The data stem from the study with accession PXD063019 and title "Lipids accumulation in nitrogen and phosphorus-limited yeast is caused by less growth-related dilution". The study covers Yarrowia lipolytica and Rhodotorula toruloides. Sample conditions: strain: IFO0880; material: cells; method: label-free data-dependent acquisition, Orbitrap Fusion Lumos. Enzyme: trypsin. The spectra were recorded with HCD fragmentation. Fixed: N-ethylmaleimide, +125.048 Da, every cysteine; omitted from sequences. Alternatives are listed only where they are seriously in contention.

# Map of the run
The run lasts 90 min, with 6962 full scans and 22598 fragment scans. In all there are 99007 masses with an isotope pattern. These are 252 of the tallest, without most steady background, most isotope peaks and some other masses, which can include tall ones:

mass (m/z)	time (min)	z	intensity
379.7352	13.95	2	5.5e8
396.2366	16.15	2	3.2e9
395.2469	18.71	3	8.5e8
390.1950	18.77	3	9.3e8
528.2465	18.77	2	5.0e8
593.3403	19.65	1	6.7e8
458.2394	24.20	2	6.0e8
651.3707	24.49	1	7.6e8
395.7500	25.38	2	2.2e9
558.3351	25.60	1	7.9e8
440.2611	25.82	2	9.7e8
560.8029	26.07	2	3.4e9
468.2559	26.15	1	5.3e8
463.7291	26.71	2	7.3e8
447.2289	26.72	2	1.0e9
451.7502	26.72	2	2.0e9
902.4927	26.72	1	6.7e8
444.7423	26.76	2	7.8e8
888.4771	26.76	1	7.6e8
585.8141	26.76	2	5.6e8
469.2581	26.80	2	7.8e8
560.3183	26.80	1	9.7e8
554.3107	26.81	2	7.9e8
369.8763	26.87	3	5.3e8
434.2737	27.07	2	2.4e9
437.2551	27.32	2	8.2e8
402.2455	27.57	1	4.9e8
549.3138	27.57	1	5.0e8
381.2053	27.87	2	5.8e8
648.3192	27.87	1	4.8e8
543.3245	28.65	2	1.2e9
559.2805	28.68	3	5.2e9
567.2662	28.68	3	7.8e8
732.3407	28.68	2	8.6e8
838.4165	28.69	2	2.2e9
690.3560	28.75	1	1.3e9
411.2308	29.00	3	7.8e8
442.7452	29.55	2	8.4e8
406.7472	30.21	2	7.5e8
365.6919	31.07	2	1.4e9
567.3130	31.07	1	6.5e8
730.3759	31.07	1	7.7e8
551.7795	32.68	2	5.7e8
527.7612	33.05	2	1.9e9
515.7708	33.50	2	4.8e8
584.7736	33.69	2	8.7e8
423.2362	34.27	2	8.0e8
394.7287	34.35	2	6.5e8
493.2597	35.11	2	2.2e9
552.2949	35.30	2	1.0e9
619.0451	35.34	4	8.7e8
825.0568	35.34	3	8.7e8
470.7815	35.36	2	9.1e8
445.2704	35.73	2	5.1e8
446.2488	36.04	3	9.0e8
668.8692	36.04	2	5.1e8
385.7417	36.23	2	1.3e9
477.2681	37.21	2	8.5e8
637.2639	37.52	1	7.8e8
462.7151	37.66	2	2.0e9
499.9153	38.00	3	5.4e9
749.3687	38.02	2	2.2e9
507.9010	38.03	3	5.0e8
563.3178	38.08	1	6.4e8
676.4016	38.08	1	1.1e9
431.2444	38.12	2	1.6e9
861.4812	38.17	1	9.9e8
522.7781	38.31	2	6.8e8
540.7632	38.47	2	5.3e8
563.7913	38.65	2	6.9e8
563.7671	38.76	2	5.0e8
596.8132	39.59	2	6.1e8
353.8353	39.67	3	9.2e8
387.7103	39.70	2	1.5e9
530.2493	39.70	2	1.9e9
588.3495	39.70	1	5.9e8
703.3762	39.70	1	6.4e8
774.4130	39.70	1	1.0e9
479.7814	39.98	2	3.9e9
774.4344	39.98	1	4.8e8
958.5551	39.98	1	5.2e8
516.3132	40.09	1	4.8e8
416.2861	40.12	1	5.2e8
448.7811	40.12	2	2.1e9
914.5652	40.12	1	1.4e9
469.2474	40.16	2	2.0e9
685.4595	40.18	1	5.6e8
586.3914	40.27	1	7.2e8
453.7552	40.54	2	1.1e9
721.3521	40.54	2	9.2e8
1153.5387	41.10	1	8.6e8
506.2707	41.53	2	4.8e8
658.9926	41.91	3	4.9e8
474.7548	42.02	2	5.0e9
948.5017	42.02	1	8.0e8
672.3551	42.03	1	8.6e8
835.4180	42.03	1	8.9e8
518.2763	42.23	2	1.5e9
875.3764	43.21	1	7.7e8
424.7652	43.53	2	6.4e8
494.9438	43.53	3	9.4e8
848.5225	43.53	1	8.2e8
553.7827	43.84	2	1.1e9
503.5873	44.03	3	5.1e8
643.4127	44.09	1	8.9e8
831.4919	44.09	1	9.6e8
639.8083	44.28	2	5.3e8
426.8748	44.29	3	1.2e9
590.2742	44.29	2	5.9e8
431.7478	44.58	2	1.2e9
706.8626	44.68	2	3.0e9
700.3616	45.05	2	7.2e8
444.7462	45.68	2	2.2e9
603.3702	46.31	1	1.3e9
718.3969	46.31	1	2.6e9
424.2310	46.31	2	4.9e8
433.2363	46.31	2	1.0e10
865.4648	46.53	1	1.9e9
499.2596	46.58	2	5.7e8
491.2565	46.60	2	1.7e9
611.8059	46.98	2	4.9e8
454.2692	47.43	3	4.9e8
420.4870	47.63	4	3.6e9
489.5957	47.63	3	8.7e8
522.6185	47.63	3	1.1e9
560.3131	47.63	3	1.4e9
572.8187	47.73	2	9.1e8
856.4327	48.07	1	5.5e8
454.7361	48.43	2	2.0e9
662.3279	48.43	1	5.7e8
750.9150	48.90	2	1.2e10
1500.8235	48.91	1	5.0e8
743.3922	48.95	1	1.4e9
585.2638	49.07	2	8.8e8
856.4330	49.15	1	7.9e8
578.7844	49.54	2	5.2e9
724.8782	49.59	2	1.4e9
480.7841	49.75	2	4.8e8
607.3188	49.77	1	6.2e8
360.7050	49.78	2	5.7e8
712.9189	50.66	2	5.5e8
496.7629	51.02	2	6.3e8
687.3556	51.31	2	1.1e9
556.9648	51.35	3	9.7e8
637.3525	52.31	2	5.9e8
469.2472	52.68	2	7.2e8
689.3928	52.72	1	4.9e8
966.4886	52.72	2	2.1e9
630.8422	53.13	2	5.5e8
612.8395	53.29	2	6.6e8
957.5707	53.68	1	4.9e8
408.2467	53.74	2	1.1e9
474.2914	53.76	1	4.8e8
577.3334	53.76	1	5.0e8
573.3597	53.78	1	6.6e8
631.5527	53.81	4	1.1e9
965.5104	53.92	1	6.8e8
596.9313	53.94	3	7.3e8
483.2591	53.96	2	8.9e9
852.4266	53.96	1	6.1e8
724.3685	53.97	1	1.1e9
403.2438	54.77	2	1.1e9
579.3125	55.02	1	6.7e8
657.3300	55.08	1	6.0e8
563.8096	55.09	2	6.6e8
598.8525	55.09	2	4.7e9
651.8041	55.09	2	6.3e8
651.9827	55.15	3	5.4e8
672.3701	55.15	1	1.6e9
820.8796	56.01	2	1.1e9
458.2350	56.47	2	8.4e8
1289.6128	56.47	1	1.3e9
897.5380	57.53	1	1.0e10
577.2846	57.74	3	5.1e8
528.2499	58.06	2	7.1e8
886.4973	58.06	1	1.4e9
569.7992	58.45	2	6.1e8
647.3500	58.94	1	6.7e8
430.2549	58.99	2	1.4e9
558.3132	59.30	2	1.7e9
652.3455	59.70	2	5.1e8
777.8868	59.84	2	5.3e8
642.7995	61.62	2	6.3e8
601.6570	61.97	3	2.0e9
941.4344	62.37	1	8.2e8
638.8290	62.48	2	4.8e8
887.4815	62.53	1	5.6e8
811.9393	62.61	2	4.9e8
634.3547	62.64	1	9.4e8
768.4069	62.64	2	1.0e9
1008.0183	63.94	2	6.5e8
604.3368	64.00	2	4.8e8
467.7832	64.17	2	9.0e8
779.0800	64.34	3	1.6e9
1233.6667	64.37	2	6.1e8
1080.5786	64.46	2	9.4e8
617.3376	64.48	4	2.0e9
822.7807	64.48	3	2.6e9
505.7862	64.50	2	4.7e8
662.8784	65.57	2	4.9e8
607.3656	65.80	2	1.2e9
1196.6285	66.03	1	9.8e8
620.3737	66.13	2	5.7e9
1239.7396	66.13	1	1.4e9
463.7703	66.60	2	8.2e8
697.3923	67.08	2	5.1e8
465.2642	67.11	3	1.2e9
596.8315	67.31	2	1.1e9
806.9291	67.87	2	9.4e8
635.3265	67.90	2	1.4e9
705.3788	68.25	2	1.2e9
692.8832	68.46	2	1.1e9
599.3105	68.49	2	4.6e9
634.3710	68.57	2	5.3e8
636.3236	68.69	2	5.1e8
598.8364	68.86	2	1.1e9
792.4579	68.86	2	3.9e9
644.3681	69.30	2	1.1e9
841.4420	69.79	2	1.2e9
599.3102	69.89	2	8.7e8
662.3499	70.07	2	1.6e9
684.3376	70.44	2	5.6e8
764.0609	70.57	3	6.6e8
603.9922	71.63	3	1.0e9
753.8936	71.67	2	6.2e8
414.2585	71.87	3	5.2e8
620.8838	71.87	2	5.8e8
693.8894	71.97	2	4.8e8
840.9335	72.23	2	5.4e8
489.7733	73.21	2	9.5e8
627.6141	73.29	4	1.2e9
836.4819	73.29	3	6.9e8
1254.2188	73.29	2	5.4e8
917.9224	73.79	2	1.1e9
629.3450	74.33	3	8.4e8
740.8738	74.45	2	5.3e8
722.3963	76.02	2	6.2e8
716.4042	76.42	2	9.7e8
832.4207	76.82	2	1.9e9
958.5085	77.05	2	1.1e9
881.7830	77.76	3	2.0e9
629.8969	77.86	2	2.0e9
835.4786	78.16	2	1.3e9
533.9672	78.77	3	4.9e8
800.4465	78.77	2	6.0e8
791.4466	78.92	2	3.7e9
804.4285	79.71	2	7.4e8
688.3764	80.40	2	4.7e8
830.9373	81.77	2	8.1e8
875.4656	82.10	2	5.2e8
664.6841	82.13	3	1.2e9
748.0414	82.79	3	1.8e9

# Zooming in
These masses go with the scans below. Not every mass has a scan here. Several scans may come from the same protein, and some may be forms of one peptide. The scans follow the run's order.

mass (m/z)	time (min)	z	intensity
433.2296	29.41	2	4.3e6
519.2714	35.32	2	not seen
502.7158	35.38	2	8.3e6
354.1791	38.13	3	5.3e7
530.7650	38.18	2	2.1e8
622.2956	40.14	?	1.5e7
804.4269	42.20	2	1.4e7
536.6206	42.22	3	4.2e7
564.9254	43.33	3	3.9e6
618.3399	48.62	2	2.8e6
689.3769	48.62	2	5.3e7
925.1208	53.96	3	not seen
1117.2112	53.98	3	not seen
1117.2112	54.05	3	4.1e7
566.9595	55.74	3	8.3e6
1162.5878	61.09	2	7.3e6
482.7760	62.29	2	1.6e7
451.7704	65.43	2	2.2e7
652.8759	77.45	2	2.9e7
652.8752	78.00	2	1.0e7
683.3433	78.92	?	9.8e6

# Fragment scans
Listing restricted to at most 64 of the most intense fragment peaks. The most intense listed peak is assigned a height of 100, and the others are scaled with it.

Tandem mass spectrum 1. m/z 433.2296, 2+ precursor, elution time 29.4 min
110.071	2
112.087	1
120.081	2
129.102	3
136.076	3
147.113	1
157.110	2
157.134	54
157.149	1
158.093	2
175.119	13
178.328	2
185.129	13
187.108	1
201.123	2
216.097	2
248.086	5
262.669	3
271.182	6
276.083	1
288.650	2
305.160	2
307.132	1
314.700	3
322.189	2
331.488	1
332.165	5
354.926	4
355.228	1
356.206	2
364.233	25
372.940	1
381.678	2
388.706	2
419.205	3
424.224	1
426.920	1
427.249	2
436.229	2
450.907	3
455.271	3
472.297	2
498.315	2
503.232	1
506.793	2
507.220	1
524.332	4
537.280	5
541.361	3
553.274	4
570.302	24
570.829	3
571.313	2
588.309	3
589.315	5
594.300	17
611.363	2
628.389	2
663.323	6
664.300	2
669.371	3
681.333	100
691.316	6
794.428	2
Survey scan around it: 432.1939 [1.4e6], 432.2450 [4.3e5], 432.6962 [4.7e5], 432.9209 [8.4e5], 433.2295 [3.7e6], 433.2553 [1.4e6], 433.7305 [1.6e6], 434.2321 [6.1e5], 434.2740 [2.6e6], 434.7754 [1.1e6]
Rank 1: ALSGTNFR (99%)
Assigned peaks: 112.09 imm(R-NH3), 120.08 imm(F), 157.11 y1-H2O+, 157.13 a2+, 158.09 y1-NH3+, 175.12 y1+, 185.13 b2+, 201.12 int LS, 216.10 int TN, 288.65 y5-H2O++, 305.16 y2-NH3+, 322.19 y2+, 332.17 y6-H2O++, 388.71 y7-H2O++, 419.21 y3-NH3+, 424.22 parent-H2O++, 436.23 y3+, 537.28 y4+, 594.30 y5+, 663.32 y6-H2O+, 664.30 y6-NH3+, 681.33 y6+

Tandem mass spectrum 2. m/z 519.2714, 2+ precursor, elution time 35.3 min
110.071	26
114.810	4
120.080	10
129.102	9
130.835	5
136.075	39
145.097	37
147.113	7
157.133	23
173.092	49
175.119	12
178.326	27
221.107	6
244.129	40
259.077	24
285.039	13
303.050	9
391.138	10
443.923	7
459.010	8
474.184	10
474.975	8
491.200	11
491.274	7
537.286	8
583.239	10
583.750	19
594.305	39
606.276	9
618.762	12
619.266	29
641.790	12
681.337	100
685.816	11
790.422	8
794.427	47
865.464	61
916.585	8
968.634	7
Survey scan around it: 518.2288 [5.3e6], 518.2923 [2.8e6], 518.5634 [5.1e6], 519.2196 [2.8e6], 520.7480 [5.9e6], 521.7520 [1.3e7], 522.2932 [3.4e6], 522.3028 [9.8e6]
Compared with scan 1, this peptide measures about 172.08 Da heavier. The peaks in common include scan 1's y1+, y4+, y5+ and y6+.
Rank 1: TAALSGTNFR (99%)
Assigned peaks: 120.08 imm(F), 145.10 a2+, 173.09 b2+, 175.12 y1+, 244.13 b3+, 537.29 y4+, 594.31 y5+, 681.34 y6+, 794.43 y7+, 865.46 y8+

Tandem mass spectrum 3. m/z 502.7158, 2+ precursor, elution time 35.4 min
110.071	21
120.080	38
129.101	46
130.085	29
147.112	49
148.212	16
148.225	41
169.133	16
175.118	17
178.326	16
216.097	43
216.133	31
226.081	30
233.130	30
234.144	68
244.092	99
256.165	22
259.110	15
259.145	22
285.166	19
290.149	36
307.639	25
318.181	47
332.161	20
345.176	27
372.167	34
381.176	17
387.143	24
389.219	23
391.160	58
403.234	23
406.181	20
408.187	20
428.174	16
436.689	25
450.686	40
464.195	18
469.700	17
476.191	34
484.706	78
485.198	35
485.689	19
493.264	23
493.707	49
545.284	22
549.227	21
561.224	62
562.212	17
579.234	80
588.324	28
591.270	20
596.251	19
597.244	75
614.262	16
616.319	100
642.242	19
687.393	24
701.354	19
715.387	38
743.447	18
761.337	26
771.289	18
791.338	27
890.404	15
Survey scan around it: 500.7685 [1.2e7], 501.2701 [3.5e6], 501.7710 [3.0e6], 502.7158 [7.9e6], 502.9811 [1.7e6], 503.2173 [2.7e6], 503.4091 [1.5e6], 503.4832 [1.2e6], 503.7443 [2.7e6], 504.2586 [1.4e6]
Rank 1: NEFNLESK with an aluminium ion in place of three protons (+23.958 Da); the site is not settled (90%)
Assigned peaks: 120.08 imm(F), 129.10 y1-H2O+, 130.09 y1-NH3+, 147.11 y1+, 216.10 a2+, 216.13 y2-H2O+, 226.08 b2-H2O+, 234.14 y2+, 244.09 b2+, 307.64 y5++, 372.17 y6-H2O++, 381.18 y6++, 387.14 y3+, 391.16 b3+, 436.69 y7-H2O++, 493.71 parent-H2O++, 596.25 y5-H2O+, 597.24 y5-NH3+, 614.26 y5+, 761.34 y6+, 771.29 b6+

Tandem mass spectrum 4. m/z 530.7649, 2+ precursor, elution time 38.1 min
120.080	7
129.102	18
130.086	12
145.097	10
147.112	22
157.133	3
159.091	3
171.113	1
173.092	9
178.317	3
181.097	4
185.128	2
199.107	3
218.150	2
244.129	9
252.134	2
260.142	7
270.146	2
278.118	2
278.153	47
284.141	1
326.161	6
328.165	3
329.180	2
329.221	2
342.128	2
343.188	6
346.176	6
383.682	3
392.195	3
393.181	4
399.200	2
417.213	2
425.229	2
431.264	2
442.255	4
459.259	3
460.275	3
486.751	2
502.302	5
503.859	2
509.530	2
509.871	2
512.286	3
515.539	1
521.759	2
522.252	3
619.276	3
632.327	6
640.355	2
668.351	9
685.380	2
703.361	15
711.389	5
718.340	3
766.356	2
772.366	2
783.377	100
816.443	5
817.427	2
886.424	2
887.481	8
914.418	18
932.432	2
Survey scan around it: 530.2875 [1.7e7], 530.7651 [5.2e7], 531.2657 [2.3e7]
Rank 1: WRVPEDMK (98%)
Assigned peaks: 129.10 y1-H2O+, 130.09 y1-NH3+, 147.11 y1+, 159.09 imm(W), 260.14 y2-H2O+, 278.15 y2+, 326.16 b2-NH3+, 342.13 int PED, 343.19 b2+, 383.68 b6-NH3++, 392.20 b6++, 393.18 y3+, 425.23 b3-NH3+, 442.26 b3+, 521.76 parent-H2O++, 522.25 parent-NH3++, 619.28 y5+, 640.36 a5+, 668.35 b5+, 718.34 y6+, 766.36 b6-NH3+, 783.38 b6+, 886.42 a7+, 914.42 b7+
Another precursor seems to contribute: TAAIAGDLEAK, 2+, precursor 530.29. Ions: 173.09 b2+, 218.15 y2+, 244.13 b3+, 460.28 y4+, 632.33 y6+, 703.36 y7+, 816.44 y8+, 887.48 y9+

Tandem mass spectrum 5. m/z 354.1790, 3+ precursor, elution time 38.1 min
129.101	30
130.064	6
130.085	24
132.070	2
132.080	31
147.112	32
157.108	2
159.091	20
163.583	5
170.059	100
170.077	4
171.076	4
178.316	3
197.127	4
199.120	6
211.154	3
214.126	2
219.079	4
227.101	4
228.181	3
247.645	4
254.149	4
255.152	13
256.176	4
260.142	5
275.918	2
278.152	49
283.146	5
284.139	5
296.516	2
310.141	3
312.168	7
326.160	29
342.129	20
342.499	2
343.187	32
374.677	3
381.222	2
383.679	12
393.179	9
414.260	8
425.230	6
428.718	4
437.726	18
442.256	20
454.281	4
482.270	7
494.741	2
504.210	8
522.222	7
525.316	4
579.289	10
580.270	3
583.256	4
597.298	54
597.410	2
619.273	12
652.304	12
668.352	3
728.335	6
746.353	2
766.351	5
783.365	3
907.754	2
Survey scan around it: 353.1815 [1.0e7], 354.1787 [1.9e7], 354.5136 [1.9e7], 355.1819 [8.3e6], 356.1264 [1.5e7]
Same neutral mass as scan 4, at another charge and at about the same time. Shared peaks include scan 4's b2+, b3+, b5+, y1+, y2+, y3+ and y5+.
Rank 1: WRVPEDMK (99%)
Assigned peaks: 129.10 y1-H2O+, 130.09 y1-NH3+, 147.11 y1+, 159.09 imm(W), 163.58 b2-NH3++, 197.13 int VP, 227.10 int PE, 228.18 int RV-CO, 256.18 int RV, 260.14 y2-H2O+, 278.15 y2+, 310.14 y5++, 326.16 b2-NH3+, 342.13 int PED, 343.19 b2+, 383.68 b6-NH3++, 393.18 y3+, 414.26 a3+, 425.23 b3-NH3+, 428.72 y7-H2O++, 437.73 y7++, 442.26 b3+, 482.27 int RVPE, 504.21 y4-H2O+, 522.22 y4+, 619.27 y5+, 668.35 b5+, 766.35 b6-NH3+

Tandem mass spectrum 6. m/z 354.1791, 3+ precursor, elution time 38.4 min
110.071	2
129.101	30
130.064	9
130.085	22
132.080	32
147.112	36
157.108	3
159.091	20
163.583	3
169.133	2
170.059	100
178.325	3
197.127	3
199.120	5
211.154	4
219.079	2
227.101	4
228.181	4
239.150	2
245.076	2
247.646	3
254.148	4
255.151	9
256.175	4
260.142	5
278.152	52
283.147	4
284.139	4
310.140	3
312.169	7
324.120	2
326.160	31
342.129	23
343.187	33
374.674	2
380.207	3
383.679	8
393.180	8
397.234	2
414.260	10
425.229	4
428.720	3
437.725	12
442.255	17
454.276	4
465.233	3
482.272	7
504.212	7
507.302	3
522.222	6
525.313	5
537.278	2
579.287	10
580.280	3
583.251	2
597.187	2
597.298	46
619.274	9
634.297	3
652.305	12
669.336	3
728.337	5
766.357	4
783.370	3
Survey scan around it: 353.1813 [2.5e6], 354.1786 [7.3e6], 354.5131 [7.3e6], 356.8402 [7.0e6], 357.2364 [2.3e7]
Same neutral mass as scan 4, at another charge and at about the same time. Recurring here: that scan's b2+, b3+, b6+, y1+, y2+, y3+ and y5+.
Rank 1: WRVPEDMK (99%)
Assigned peaks: 129.10 y1-H2O+, 130.09 y1-NH3+, 147.11 y1+, 159.09 imm(W), 163.58 b2-NH3++, 169.13 int VP-CO, 197.13 int VP, 227.10 int PE, 228.18 int RV-CO, 245.08 int ED, 256.18 int RV, 260.14 y2-H2O+, 278.15 y2+, 310.14 y5++, 324.12 int PED-H2O, 326.16 b2-NH3+, 342.13 int PED, 343.19 b2+, 383.68 b6-NH3++, 393.18 y3+, 414.26 a3+, 425.23 b3-NH3+, 428.72 y7-H2O++, 437.73 y7++, 442.26 b3+, 482.27 int RVPE, 504.21 y4-H2O+, 522.22 y4+, 619.27 y5+, 766.36 b6-NH3+, 783.37 b6+

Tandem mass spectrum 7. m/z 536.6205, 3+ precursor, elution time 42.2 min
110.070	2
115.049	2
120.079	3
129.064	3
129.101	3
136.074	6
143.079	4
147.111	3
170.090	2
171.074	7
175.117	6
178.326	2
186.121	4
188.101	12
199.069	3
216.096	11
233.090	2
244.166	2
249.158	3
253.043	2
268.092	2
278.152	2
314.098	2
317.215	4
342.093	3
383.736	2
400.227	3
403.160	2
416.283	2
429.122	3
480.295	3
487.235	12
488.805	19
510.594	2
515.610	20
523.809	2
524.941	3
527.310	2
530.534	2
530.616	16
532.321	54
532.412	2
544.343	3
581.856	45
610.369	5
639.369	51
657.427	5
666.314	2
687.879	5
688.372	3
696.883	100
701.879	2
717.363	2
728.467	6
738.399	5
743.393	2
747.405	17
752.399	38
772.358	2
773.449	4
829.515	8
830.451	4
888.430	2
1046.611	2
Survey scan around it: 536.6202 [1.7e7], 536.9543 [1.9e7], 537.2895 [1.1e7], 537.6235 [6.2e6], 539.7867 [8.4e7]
Rank 1: NTDDVSPIRPLPQR (99%)
Assigned peaks: 175.12 y1+, 188.10 a2+, 199.07 b2-NH3+, 216.10 b2+, 314.10 b3-NH3+, 383.74 y6++, 400.23 y3+, 429.12 b4-NH3+, 480.30 y8-NH3++, 488.81 y8++, 523.81 y9-NH3++, 530.62 parent-H2O+++, 532.32 y9++, 581.86 y10++, 610.37 y5+, 639.37 y11++, 687.88 y12-H2O++, 688.37 y12-NH3++, 696.88 y12++, 717.36 b13++, 738.40 y13-H2O++, 747.41 y13++, 1046.61 y9-NH3+

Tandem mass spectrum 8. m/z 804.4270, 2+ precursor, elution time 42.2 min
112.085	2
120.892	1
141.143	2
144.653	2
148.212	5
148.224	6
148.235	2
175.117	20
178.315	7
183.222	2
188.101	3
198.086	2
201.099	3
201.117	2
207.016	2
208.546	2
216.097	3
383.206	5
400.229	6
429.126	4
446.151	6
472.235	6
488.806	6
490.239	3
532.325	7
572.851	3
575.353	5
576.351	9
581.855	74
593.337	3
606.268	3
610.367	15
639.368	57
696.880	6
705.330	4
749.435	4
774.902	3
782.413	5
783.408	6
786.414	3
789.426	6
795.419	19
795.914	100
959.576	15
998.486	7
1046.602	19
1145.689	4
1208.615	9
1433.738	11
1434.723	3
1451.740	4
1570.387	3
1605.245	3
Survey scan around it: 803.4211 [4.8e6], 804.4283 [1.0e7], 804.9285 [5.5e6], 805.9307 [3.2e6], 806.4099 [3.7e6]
The same neutral mass as scan 7, at another charge and at about the same time. The peaks in common include that scan's y1+, y3+, y5+, y8++, y9++, y10++, y11++ and y12++.
Rank 1: NTDDVSPIRPLPQR (99%)
Assigned peaks: 112.09 imm(R-NH3), 175.12 y1+, 188.10 a2+, 198.09 b2-H2O+, 216.10 b2+, 383.21 y3-NH3+, 400.23 y3+, 429.13 b4-NH3+, 446.15 b4+, 488.81 y8++, 532.33 y9++, 572.85 y10-H2O++, 581.86 y10++, 593.34 y5-NH3+, 610.37 y5+, 639.37 y11++, 696.88 y12++, 749.44 y6-NH3+, 795.42 parent-H2O++, 795.91 parent-NH3++, 959.58 y8-NH3+, 998.49 b9+, 1046.60 y9-NH3+, 1145.69 y10-NH3+, 1208.62 b11+, 1433.74 b13+

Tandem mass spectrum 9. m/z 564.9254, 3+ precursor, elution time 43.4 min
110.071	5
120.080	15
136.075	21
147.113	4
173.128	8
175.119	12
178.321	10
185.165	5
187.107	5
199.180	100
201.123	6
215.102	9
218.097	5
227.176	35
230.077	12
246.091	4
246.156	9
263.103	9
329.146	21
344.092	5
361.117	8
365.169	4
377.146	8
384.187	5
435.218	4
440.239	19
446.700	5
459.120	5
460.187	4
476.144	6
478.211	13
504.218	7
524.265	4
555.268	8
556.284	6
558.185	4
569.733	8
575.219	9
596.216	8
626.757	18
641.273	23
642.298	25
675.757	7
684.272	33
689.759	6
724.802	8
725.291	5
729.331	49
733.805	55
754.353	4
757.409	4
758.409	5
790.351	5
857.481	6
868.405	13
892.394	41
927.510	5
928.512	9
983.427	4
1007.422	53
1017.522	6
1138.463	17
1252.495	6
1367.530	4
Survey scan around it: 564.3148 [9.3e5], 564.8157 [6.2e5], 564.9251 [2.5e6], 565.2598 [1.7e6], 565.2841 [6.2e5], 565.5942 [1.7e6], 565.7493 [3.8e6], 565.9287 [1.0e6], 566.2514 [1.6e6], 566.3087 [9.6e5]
Rank 1: LIVDNMDYSSDGHAR (99%)
Assigned peaks: 110.07 imm(H), 136.08 imm(Y), 175.12 y1+, 187.11 int VD-CO, 199.18 a2+, 215.10 int VD, 218.10 int NM-CO, 227.18 b2+, 230.08 int DN, 246.09 int NM, 246.16 y2+, 329.15 int VDN, 361.12 int DNM, 365.17 y7++, 440.24 y4+, 446.70 y8++, 460.19 int VDNM, 476.14 int DNMD, 504.22 y9++, 555.27 y5+, 569.73 y10++, 626.76 y11++, 642.30 y6+, 675.76 y12-NH3++, 684.27 y12++, 724.80 y13-H2O++, 725.29 y13-NH3++, 729.33 y7+, 733.81 y13++, 790.35 y14++, 892.39 y8+, 1007.42 y9+, 1138.46 y10+, 1252.50 y11+, 1367.53 y12+

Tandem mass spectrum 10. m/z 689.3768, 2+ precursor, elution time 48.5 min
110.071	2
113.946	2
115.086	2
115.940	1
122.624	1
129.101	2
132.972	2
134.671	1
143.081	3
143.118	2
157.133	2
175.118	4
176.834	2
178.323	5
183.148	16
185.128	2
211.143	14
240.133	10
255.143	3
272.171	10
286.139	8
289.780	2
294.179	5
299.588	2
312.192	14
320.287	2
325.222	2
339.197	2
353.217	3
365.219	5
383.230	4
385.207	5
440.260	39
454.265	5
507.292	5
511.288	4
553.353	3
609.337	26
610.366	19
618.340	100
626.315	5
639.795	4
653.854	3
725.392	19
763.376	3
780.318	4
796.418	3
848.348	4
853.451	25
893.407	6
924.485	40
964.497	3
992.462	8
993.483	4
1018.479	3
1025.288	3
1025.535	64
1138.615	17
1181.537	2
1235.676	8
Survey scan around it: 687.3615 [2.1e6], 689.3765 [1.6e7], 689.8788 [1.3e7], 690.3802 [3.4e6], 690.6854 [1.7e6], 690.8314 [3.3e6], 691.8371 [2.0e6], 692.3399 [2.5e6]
Rank 1: AAPLTAQDGLPAPR (99%)
Assigned peaks: 115.09 a2+, 143.08 b2+, 175.12 y1+, 183.15 int PL-CO, 211.14 int PL, 240.13 b3+, 255.14 y2-NH3+, 272.17 y2+, 286.14 int DGL, 294.18 int PLT-H2O, 312.19 int PLT, 325.22 a4+, 353.22 b4+, 383.23 int APLT, 440.26 y4+, 454.27 b5+, 507.29 b6-H2O+, 511.29 int PLTAQ, 609.34 y12-H2O++, 610.37 y6+, 618.34 y12++, 626.32 int PLTAQD, 653.85 y13++, 725.39 y7+, 853.45 y8+, 924.49 y9+, 1025.54 y10+, 1138.62 y11+, 1235.68 y12+

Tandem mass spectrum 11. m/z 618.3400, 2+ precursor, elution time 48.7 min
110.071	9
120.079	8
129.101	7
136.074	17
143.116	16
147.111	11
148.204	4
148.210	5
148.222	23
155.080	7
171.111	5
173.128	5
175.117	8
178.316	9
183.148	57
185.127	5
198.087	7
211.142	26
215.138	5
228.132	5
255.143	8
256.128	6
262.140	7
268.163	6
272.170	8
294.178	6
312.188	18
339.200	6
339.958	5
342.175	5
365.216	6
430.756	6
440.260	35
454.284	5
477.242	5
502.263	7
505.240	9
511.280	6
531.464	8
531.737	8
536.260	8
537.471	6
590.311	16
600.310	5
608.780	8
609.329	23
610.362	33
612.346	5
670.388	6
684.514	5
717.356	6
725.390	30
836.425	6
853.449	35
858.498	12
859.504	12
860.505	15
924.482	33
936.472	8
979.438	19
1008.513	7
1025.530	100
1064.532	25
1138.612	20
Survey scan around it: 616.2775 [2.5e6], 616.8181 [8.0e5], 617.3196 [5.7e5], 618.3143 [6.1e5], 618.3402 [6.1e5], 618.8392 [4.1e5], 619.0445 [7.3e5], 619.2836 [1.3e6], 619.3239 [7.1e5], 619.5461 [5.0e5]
Compared with scan 10, the neutral mass is about 142.07 Da lighter. The two peak together, so the shorter may have broken off the longer in the ion source. Shared peaks include scan 10's y2+, y4+, y6+, y7+, y8+, y9+, y10+ and y11+. Shifted by that mass: that scan's b4+ to 211.14 (b2+ here), b5+ to 312.19 (b3+ here).
Rank 1: PLTAQDGLPAPR (99%)
Assigned peaks: 143.12 int GL-CO, 171.11 int GL, 175.12 y1+, 183.15 a2+, 211.14 b2+, 215.14 int LT, 255.14 y2-NH3+, 268.16 int GLP, 272.17 y2+, 294.18 b3-H2O+, 312.19 b3+, 339.20 int GLPA, 365.22 b4-H2O+, 440.26 y4+, 511.28 b5+, 609.33 parent-H2O++, 610.36 y6+, 725.39 y7+, 836.43 y8-NH3+, 853.45 y8+, 924.48 y9+, 1008.51 y10-NH3+, 1025.53 y10+, 1138.61 y11+

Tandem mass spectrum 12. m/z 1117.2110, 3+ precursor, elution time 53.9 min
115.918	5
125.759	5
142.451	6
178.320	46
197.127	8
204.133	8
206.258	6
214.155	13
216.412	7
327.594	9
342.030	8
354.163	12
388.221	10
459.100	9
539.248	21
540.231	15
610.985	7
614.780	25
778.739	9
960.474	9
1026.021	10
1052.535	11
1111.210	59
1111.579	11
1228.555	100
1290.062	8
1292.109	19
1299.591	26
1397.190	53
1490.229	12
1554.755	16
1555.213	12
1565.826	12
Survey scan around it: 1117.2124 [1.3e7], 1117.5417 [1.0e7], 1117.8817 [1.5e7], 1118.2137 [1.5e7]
Rank 1: QLEADPISSQRPGAGSTIEIAPSANDGGQNPSGK (60%)
Assigned peaks: 204.13 y2+, 214.16 a2+, 354.16 b3-NH3+, 388.22 y4+, 539.25 b5-H2O+, 540.23 b5-NH3+, 614.78 y13++, 960.47 b19-H2O++, 1026.02 b20++, 1052.54 b21-H2O++, 1111.21 parent-H2O+++, 1228.56 y13+, 1292.11 y27++, 1299.59 y14+, 1397.19 y29++, 1490.23 y31++, 1554.76 y32++

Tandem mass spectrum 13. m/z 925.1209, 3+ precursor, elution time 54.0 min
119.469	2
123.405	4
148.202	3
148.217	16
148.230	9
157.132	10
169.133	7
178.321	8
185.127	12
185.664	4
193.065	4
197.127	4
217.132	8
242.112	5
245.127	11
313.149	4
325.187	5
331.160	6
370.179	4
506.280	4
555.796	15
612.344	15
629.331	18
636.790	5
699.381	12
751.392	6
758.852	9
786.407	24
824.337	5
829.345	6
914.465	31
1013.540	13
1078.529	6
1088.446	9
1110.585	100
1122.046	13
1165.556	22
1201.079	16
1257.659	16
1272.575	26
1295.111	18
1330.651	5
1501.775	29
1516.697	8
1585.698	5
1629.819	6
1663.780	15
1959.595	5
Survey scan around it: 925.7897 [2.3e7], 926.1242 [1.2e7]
Rank 1: LASTASSSSSHQQPFFPVQSSPSGPVR (99%)
Assigned peaks: 157.13 a2+, 169.13 int PV-CO, 185.13 b2+, 197.13 int PV, 217.13 int PF-CO, 242.11 int PSG, 245.13 int PF, 325.19 int PVQ, 331.16 int ASTA, 555.80 y11++, 612.34 y6+, 629.33 y12++, 636.79 b13++, 699.38 y7+, 751.39 y14++, 758.85 b15++, 786.41 y8+, 914.47 y9+, 1013.54 y10+, 1078.53 y20++, 1110.59 y11+, 1122.05 y21++, 1165.56 y22++, 1201.08 y23++, 1257.66 y12+, 1272.58 b13+, 1295.11 y25++, 1330.65 y26++, 1501.78 y14+, 1516.70 b15+, 1629.82 y15+, 1663.78 b16+

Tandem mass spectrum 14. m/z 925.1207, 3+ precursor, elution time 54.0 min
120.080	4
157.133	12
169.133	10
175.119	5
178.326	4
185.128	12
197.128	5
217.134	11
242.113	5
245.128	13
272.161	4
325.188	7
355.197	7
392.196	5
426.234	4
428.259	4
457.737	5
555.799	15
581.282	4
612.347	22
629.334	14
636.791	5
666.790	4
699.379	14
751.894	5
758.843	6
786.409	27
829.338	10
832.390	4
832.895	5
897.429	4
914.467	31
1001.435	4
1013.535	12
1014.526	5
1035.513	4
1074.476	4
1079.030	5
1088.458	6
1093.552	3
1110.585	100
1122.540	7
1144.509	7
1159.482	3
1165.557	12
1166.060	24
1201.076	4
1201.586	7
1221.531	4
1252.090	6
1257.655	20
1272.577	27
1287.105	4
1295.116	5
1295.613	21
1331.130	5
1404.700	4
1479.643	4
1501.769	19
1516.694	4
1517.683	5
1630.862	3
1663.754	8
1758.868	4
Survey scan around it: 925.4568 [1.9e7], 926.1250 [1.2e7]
The same precursor as scan 13 and at about the same time. Shared peaks include scan 13's y11+, y11++, y12+, y12++, y14+, y22++, y23++ and y25++.
Rank 1: LASTASSSSSHQQPFFPVQSSPSGPVR (99%)
Assigned peaks: 120.08 imm(F), 157.13 a2+, 169.13 int PV-CO, 175.12 y1+, 185.13 b2+, 197.13 int PV, 217.13 int PF-CO, 242.11 int PSG, 245.13 int PF, 272.16 b3+, 325.19 int PVQ, 355.20 b4-H2O+, 392.20 int PFF, 426.23 b5-H2O+, 428.26 y4+, 457.74 y9++, 555.80 y11++, 612.35 y6+, 629.33 y12++, 636.79 b13++, 699.38 y7+, 758.84 b15++, 786.41 y8+, 832.39 b16++, 832.90 b16++ isotope, 897.43 y9-NH3+, 914.47 y9+, 1013.54 y10+, 1093.55 y11-NH3+, 1110.59 y11+, 1144.51 b12+, 1165.56 y22++, 1166.06 y22++ isotope, 1201.08 y23++, 1201.59 y23++ isotope, 1257.66 y12+, 1272.58 b13+, 1295.12 y25++, 1404.70 y13+, 1501.77 y14+, 1516.69 b15+, 1663.75 b16+

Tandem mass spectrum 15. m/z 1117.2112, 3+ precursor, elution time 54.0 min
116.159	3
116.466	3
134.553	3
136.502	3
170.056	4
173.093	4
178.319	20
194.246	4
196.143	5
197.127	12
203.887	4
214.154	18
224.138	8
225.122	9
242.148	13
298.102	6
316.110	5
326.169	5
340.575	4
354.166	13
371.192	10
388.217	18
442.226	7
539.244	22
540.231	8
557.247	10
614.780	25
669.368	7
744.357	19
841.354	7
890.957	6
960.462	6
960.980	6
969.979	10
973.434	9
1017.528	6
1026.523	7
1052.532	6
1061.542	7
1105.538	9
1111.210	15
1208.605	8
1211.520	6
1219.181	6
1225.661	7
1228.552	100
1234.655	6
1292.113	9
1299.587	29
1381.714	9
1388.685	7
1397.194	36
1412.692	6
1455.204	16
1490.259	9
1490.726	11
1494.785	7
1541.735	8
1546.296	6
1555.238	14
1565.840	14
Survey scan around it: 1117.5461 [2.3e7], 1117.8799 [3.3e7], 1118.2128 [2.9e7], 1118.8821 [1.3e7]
Rank 1: QLEADPISSQRPGAGSTIEIAPSANDGGQNPSGK (90%)
Assigned peaks: 214.15 a2+, 224.14 b2-H2O+, 225.12 b2-NH3+, 242.15 b2+, 326.17 int DPI, 354.17 b3-NH3+, 371.19 b3+, 388.22 y4+, 442.23 b4+, 539.24 b5-H2O+, 540.23 b5-NH3+, 557.25 b5+, 614.78 y13++, 669.37 int PISSQR, 744.36 y8+, 960.46 b19-H2O++, 960.98 b19-NH3++, 973.43 y10+, 1017.53 b20-NH3++, 1052.53 b21-H2O++, 1061.54 b21++, 1111.21 parent-H2O+++, 1208.61 b11-NH3+, 1211.52 y13-NH3+, 1228.55 y13+, 1292.11 y27++, 1299.59 y14+, 1388.69 y29-NH3++, 1397.19 y29++, 1412.69 y15+, 1490.73 b15-NH3+, 1541.74 y16+

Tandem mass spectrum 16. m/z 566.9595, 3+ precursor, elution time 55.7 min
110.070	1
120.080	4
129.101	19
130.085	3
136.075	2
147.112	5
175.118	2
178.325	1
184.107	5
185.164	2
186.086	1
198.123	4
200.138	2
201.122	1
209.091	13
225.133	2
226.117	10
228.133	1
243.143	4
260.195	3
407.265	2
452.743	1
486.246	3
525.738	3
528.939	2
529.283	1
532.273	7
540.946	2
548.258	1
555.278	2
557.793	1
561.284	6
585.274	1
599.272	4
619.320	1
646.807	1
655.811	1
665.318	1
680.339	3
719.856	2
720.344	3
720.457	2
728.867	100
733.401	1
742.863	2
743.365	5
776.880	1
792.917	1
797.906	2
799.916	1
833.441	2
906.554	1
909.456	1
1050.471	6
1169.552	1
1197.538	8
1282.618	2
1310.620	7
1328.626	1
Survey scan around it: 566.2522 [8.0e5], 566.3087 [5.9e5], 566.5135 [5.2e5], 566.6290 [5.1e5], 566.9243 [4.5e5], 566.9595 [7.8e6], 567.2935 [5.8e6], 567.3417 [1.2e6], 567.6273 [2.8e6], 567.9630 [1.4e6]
Rank 1: NKPMYRPEFEFLK (99%)
Assigned peaks: 120.08 imm(F), 129.10 y1-H2O+, 130.09 y1-NH3+, 136.08 imm(Y), 147.11 y1+, 225.13 b2-H2O+, 226.12 b2-NH3+, 243.14 b2+, 260.20 y2+, 407.27 y3+, 486.25 y11+++, 561.28 parent-NH3+++, 646.81 b10++, 680.34 y10++, 719.86 y11-H2O++, 720.34 b11++, 728.87 y11++, 776.88 b12++, 792.92 y12++, 909.46 y7+

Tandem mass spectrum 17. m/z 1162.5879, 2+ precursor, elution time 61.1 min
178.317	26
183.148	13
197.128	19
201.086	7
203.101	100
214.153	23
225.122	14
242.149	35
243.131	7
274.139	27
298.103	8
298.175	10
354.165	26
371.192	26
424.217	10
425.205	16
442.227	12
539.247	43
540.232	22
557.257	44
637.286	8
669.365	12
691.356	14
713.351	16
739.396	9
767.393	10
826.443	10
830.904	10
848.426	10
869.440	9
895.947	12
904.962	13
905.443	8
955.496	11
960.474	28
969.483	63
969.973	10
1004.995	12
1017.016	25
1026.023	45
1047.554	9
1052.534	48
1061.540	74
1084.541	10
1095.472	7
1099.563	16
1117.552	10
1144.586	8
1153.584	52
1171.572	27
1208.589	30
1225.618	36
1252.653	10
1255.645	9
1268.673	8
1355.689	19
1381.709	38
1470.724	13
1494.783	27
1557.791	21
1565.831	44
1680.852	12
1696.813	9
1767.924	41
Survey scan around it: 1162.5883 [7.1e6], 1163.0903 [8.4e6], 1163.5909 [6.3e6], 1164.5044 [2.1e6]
Against scan 15, this peptide measures about 1025.45 Da lighter. Shared peaks include scan 15's b2+, b3+, b4+, b5+ and b21++. Shifted by that mass: that scan's y13+ to 203.10 (y2+ here), y14+ to 274.14 (y3+ here).
Rank 1: QLEADPISSQRPGAGSTIEIAPS (99%)
Assigned peaks: 201.09 int EA, 203.10 y2+, 214.15 a2+, 225.12 b2-NH3+, 242.15 b2+, 243.13 int LE, 274.14 y3+, 298.18 int PIS, 354.17 b3-NH3+, 371.19 b3+, 424.22 b4-H2O+, 425.21 b4-NH3+, 442.23 b4+, 539.25 b5-H2O+, 540.23 b5-NH3+, 557.26 b5+, 637.29 b6-NH3+, 669.37 int PISSQR, 739.40 a7+, 767.39 b7+, 848.43 b17++, 895.95 b18-H2O++, 904.96 b18++, 960.47 b19-H2O++, 969.48 b19++, 1017.02 b20-H2O++, 1026.02 b20++, 1052.53 b21-H2O++, 1061.54 b21++, 1099.56 y12+, 1153.58 parent-H2O++, 1208.59 b11-NH3+, 1225.62 b11+, 1557.79 y16+, 1767.92 y18+

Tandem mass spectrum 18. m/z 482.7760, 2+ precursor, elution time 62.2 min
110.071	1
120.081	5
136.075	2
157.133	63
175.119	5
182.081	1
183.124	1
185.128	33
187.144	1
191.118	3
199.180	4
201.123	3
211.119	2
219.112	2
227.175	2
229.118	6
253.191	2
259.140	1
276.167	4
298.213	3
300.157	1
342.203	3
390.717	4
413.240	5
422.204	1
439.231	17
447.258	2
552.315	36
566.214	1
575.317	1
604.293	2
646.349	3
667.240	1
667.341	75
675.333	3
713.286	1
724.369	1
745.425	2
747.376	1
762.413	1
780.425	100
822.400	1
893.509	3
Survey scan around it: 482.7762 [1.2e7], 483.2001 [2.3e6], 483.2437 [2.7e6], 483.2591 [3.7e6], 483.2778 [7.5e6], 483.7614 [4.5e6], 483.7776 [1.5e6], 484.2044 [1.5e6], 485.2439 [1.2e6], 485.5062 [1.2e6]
Rank 1: ALLDLYTR (99%)
Assigned peaks: 136.08 imm(Y), 157.13 a2+, 175.12 y1+, 185.13 b2+, 199.18 int LL-CO, 201.12 int LD-CO, 227.18 int LL, 229.12 int LD, 259.14 y2-NH3+, 276.17 y2+, 298.21 b3+, 342.20 int LLD, 390.72 y6++, 413.24 b4+, 422.20 y3-NH3+, 439.23 y3+, 447.26 y7++, 552.32 y4+, 667.34 y5+, 762.41 y6-H2O+, 780.43 y6+, 893.51 y7+

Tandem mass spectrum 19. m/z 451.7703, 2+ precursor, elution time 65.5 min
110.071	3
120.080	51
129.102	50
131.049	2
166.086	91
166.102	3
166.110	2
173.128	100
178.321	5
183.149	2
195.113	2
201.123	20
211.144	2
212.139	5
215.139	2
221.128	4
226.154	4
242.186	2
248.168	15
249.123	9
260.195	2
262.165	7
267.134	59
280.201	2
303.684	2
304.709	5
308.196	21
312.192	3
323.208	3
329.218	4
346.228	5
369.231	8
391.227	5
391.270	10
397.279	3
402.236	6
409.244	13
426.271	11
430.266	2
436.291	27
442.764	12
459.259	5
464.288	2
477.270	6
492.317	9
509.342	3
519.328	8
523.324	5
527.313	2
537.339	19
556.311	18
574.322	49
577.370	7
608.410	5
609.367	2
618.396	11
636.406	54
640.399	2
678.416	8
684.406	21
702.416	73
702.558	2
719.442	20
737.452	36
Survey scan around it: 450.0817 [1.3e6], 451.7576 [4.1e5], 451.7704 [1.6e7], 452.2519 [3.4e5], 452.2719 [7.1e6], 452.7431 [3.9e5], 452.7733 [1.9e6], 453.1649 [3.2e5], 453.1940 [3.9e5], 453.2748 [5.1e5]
Rank 1: SLKPPLTF (99%)
Assigned peaks: 120.08 imm(F), 166.09 y1+, 173.13 a2+, 183.15 int PL-CO, 195.11 int PP, 201.12 b2+, 211.14 int PL, 215.14 int LT, 226.15 int KP, 242.19 int LK, 249.12 y2-H2O+, 262.17 b5++, 267.13 y2+, 308.20 int PPL, 312.19 b3-NH3+, 323.21 int KPP, 329.22 b3+, 369.23 b7++, 409.24 b4-NH3+, 426.27 b4+, 436.29 int LKPP, 442.76 parent-H2O++, 459.26 y4-H2O+, 477.27 y4+, 523.32 b5+, 556.31 y5-H2O+, 574.32 y5+, 608.41 a6+, 618.40 b6-H2O+, 636.41 b6+, 684.41 y6-H2O+, 702.42 y6+, 719.44 b7-H2O+, 737.45 b7+

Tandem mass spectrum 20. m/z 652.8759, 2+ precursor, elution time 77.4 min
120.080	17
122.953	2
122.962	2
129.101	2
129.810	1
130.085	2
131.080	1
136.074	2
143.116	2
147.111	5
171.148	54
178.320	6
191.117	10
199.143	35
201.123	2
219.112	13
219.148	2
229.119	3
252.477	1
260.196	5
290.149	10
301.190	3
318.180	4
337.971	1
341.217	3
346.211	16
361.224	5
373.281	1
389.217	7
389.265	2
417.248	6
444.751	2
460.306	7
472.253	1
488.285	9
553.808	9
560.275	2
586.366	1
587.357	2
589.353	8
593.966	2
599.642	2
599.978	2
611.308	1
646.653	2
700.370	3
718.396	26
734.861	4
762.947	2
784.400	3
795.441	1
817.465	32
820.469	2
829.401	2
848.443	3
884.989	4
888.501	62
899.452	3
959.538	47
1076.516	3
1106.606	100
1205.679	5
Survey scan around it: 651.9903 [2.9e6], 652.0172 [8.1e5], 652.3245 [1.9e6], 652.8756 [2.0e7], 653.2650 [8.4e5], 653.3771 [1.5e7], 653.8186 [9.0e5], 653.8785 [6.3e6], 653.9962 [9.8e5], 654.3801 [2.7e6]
Rank 1: VVFAAVEESILK (99%)
Assigned peaks: 120.08 imm(F), 129.10 y1-H2O+, 130.09 y1-NH3+, 147.11 y1+, 171.15 a2+, 191.12 int FA-CO, 199.14 b2+, 201.12 int SI, 219.11 int FA, 229.12 int VE, 260.20 y2+, 290.15 int FAA, 318.18 int VFA, 346.21 b3+, 373.28 y3+, 389.22 int VFAA, 417.25 b4+, 444.75 y8++, 488.29 b5+, 553.81 y10++, 587.36 b6+, 589.35 y5+, 718.40 y6+, 817.47 y7+, 888.50 y8+, 959.54 y9+, 1106.61 y10+, 1205.68 y11+

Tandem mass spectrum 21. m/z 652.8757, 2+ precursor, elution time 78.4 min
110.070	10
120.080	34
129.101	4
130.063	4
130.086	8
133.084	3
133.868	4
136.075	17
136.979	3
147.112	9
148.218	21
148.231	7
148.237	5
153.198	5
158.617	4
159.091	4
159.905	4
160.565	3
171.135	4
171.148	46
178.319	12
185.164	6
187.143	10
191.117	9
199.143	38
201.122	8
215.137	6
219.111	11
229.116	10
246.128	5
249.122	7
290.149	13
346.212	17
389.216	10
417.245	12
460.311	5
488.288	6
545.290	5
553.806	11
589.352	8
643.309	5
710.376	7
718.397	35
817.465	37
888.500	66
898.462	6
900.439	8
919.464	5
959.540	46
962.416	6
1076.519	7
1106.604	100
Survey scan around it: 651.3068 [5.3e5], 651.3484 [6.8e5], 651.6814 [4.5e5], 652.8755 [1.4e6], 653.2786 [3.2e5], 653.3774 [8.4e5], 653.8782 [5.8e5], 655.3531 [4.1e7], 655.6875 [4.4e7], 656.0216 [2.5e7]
Same precursor as scan 20. Shared peaks include that scan's y1+, y5+, y6+, y7+, y8+, y9+, y10+ and y10++.
Rank 1: VVFAAVEESILK (99%)
Assigned peaks: 120.08 imm(F), 129.10 y1-H2O+, 130.09 y1-NH3+, 147.11 y1+, 171.15 a2+, 191.12 int FA-CO, 199.14 b2+, 201.12 int SI, 219.11 int FA, 229.12 int VE, 290.15 int FAA, 346.21 b3+, 389.22 int VFAA, 417.25 b4+, 460.31 y4+, 488.29 b5+, 545.29 y10-NH3++, 553.81 y10++, 589.35 y5+, 718.40 y6+, 817.47 y7+, 888.50 y8+, 959.54 y9+, 1106.60 y10+

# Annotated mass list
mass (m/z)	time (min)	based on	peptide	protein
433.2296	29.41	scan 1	ALSGTNFR	Actin-related protein 2/3 complex subunit 5 (A0A0K3CMY7)
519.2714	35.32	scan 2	TAALSGTNFR	Actin-related protein 2/3 complex subunit 5 (A0A0K3CMY7)
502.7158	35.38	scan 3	NEFNLESK, carrying an aluminium ion in place of three protons (+23.958 Da) at an undetermined site	BY PROTMAP: gi|472584294|gb|EMS21888.1| Ras-related protein Rap-11A [Rhodosporidium toruloides NP11] (A0A061AGL0)
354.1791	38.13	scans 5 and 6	WRVPEDMK	Ribosomal protein S9/S16-domain containing protein (A0A0K3C8M3)
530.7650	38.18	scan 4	WRVPEDMK	Ribosomal protein S9/S16-domain containing protein (A0A0K3C8M3)
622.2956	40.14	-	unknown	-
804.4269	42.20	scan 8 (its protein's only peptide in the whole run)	NTDDVSPIRPLPQR	Uncharacterized protein (A0A0K3CJ81) (rests on one peptide)
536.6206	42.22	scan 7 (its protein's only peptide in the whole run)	NTDDVSPIRPLPQR	Uncharacterized protein (A0A0K3CJ81) (rests on one peptide)
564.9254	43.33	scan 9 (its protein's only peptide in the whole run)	LIVDNMDYSSDGHAR	Rapamycin-insensitive companion of mTOR, middle domain-domain containing protein (A0A2T0A184) (rests on one peptide)
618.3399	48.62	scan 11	PLTAQDGLPAPR	CCCH zinc finger and SMR domain containing protein (A0A2T0AHS7)
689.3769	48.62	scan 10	AAPLTAQDGLPAPR	CCCH zinc finger and SMR domain containing protein (A0A2T0AHS7)
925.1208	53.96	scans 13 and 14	LASTASSSSSHQQPFFPVQSSPSGPVR	Ribosomal protein S9/S16-domain containing protein (A0A0K3C8M3)
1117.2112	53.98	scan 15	QLEADPISSQRPGAGSTIEIAPSANDGGQNPSGK	BY PROTMAP: gi|472584294|gb|EMS21888.1| Ras-related protein Rap-11A [Rhodosporidium toruloides NP11] (A0A061AGL0)
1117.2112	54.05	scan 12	QLEADPISSQRPGAGSTIEIAPSANDGGQNPSGK (uncertain)	BY PROTMAP: gi|472584294|gb|EMS21888.1| Ras-related protein Rap-11A [Rhodosporidium toruloides NP11] (A0A061AGL0), if the peptide is right
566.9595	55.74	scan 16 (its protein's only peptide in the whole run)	NKPMYRPEFEFLK	UROD/MetE-like protein (A0A2T0AD07) (rests on one peptide)
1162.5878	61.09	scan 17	QLEADPISSQRPGAGSTIEIAPS	BY PROTMAP: gi|472584294|gb|EMS21888.1| Ras-related protein Rap-11A [Rhodosporidium toruloides NP11] (A0A061AGL0)
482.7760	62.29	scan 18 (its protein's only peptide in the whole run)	ALLDLYTR	DASH complex subunit DUO1 (A0A0K3CNL6) (rests on one peptide)
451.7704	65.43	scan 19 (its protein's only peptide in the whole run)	SLKPPLTF	Ubiquitin-like domain-containing protein (A0A0K3CS56) (rests on one peptide)
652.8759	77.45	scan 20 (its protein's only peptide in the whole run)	VVFAAVEESILK	G-protein alpha subunit-domain containing protein (A0A2T0A616) (rests on one peptide)
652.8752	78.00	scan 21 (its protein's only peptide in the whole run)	VVFAAVEESILK	G-protein alpha subunit-domain containing protein (A0A2T0A616) (rests on one peptide)
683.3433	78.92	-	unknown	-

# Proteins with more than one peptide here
- Scans 1 and 2: 2 peptides of Actin-related protein 2/3 complex subunit 5 (FGENESH: predicted gene_13.24, A0A0K3CMY7). These scans cover residues 5-14 of its 168 residues.
- Scans 3, 15 and 17: 3 peptides of BY PROTMAP: gi|472584294|gb|EMS21888.1| Ras-related protein Rap-11A [Rhodosporidium toruloides NP11] (FGENESH: predicted gene_8.299, A0A061AGL0). These scans cover residues 32-39 and 178-211 of its 213 residues. Scan 12 may belong here too.
- Scans 4, 5, 6, 13 and 14: 2 peptides of Ribosomal protein S9/S16-domain containing protein (FGENESH: predicted gene_3.396, A0A0K3C8M3). These scans cover residues 21-47 and 122-129 of its 399 residues.
- Scans 10 and 11: 2 peptides of CCCH zinc finger and SMR domain containing protein (AAT19DRAFT_8627, A0A2T0AHS7). These scans cover residues 731-744 of its 977 residues.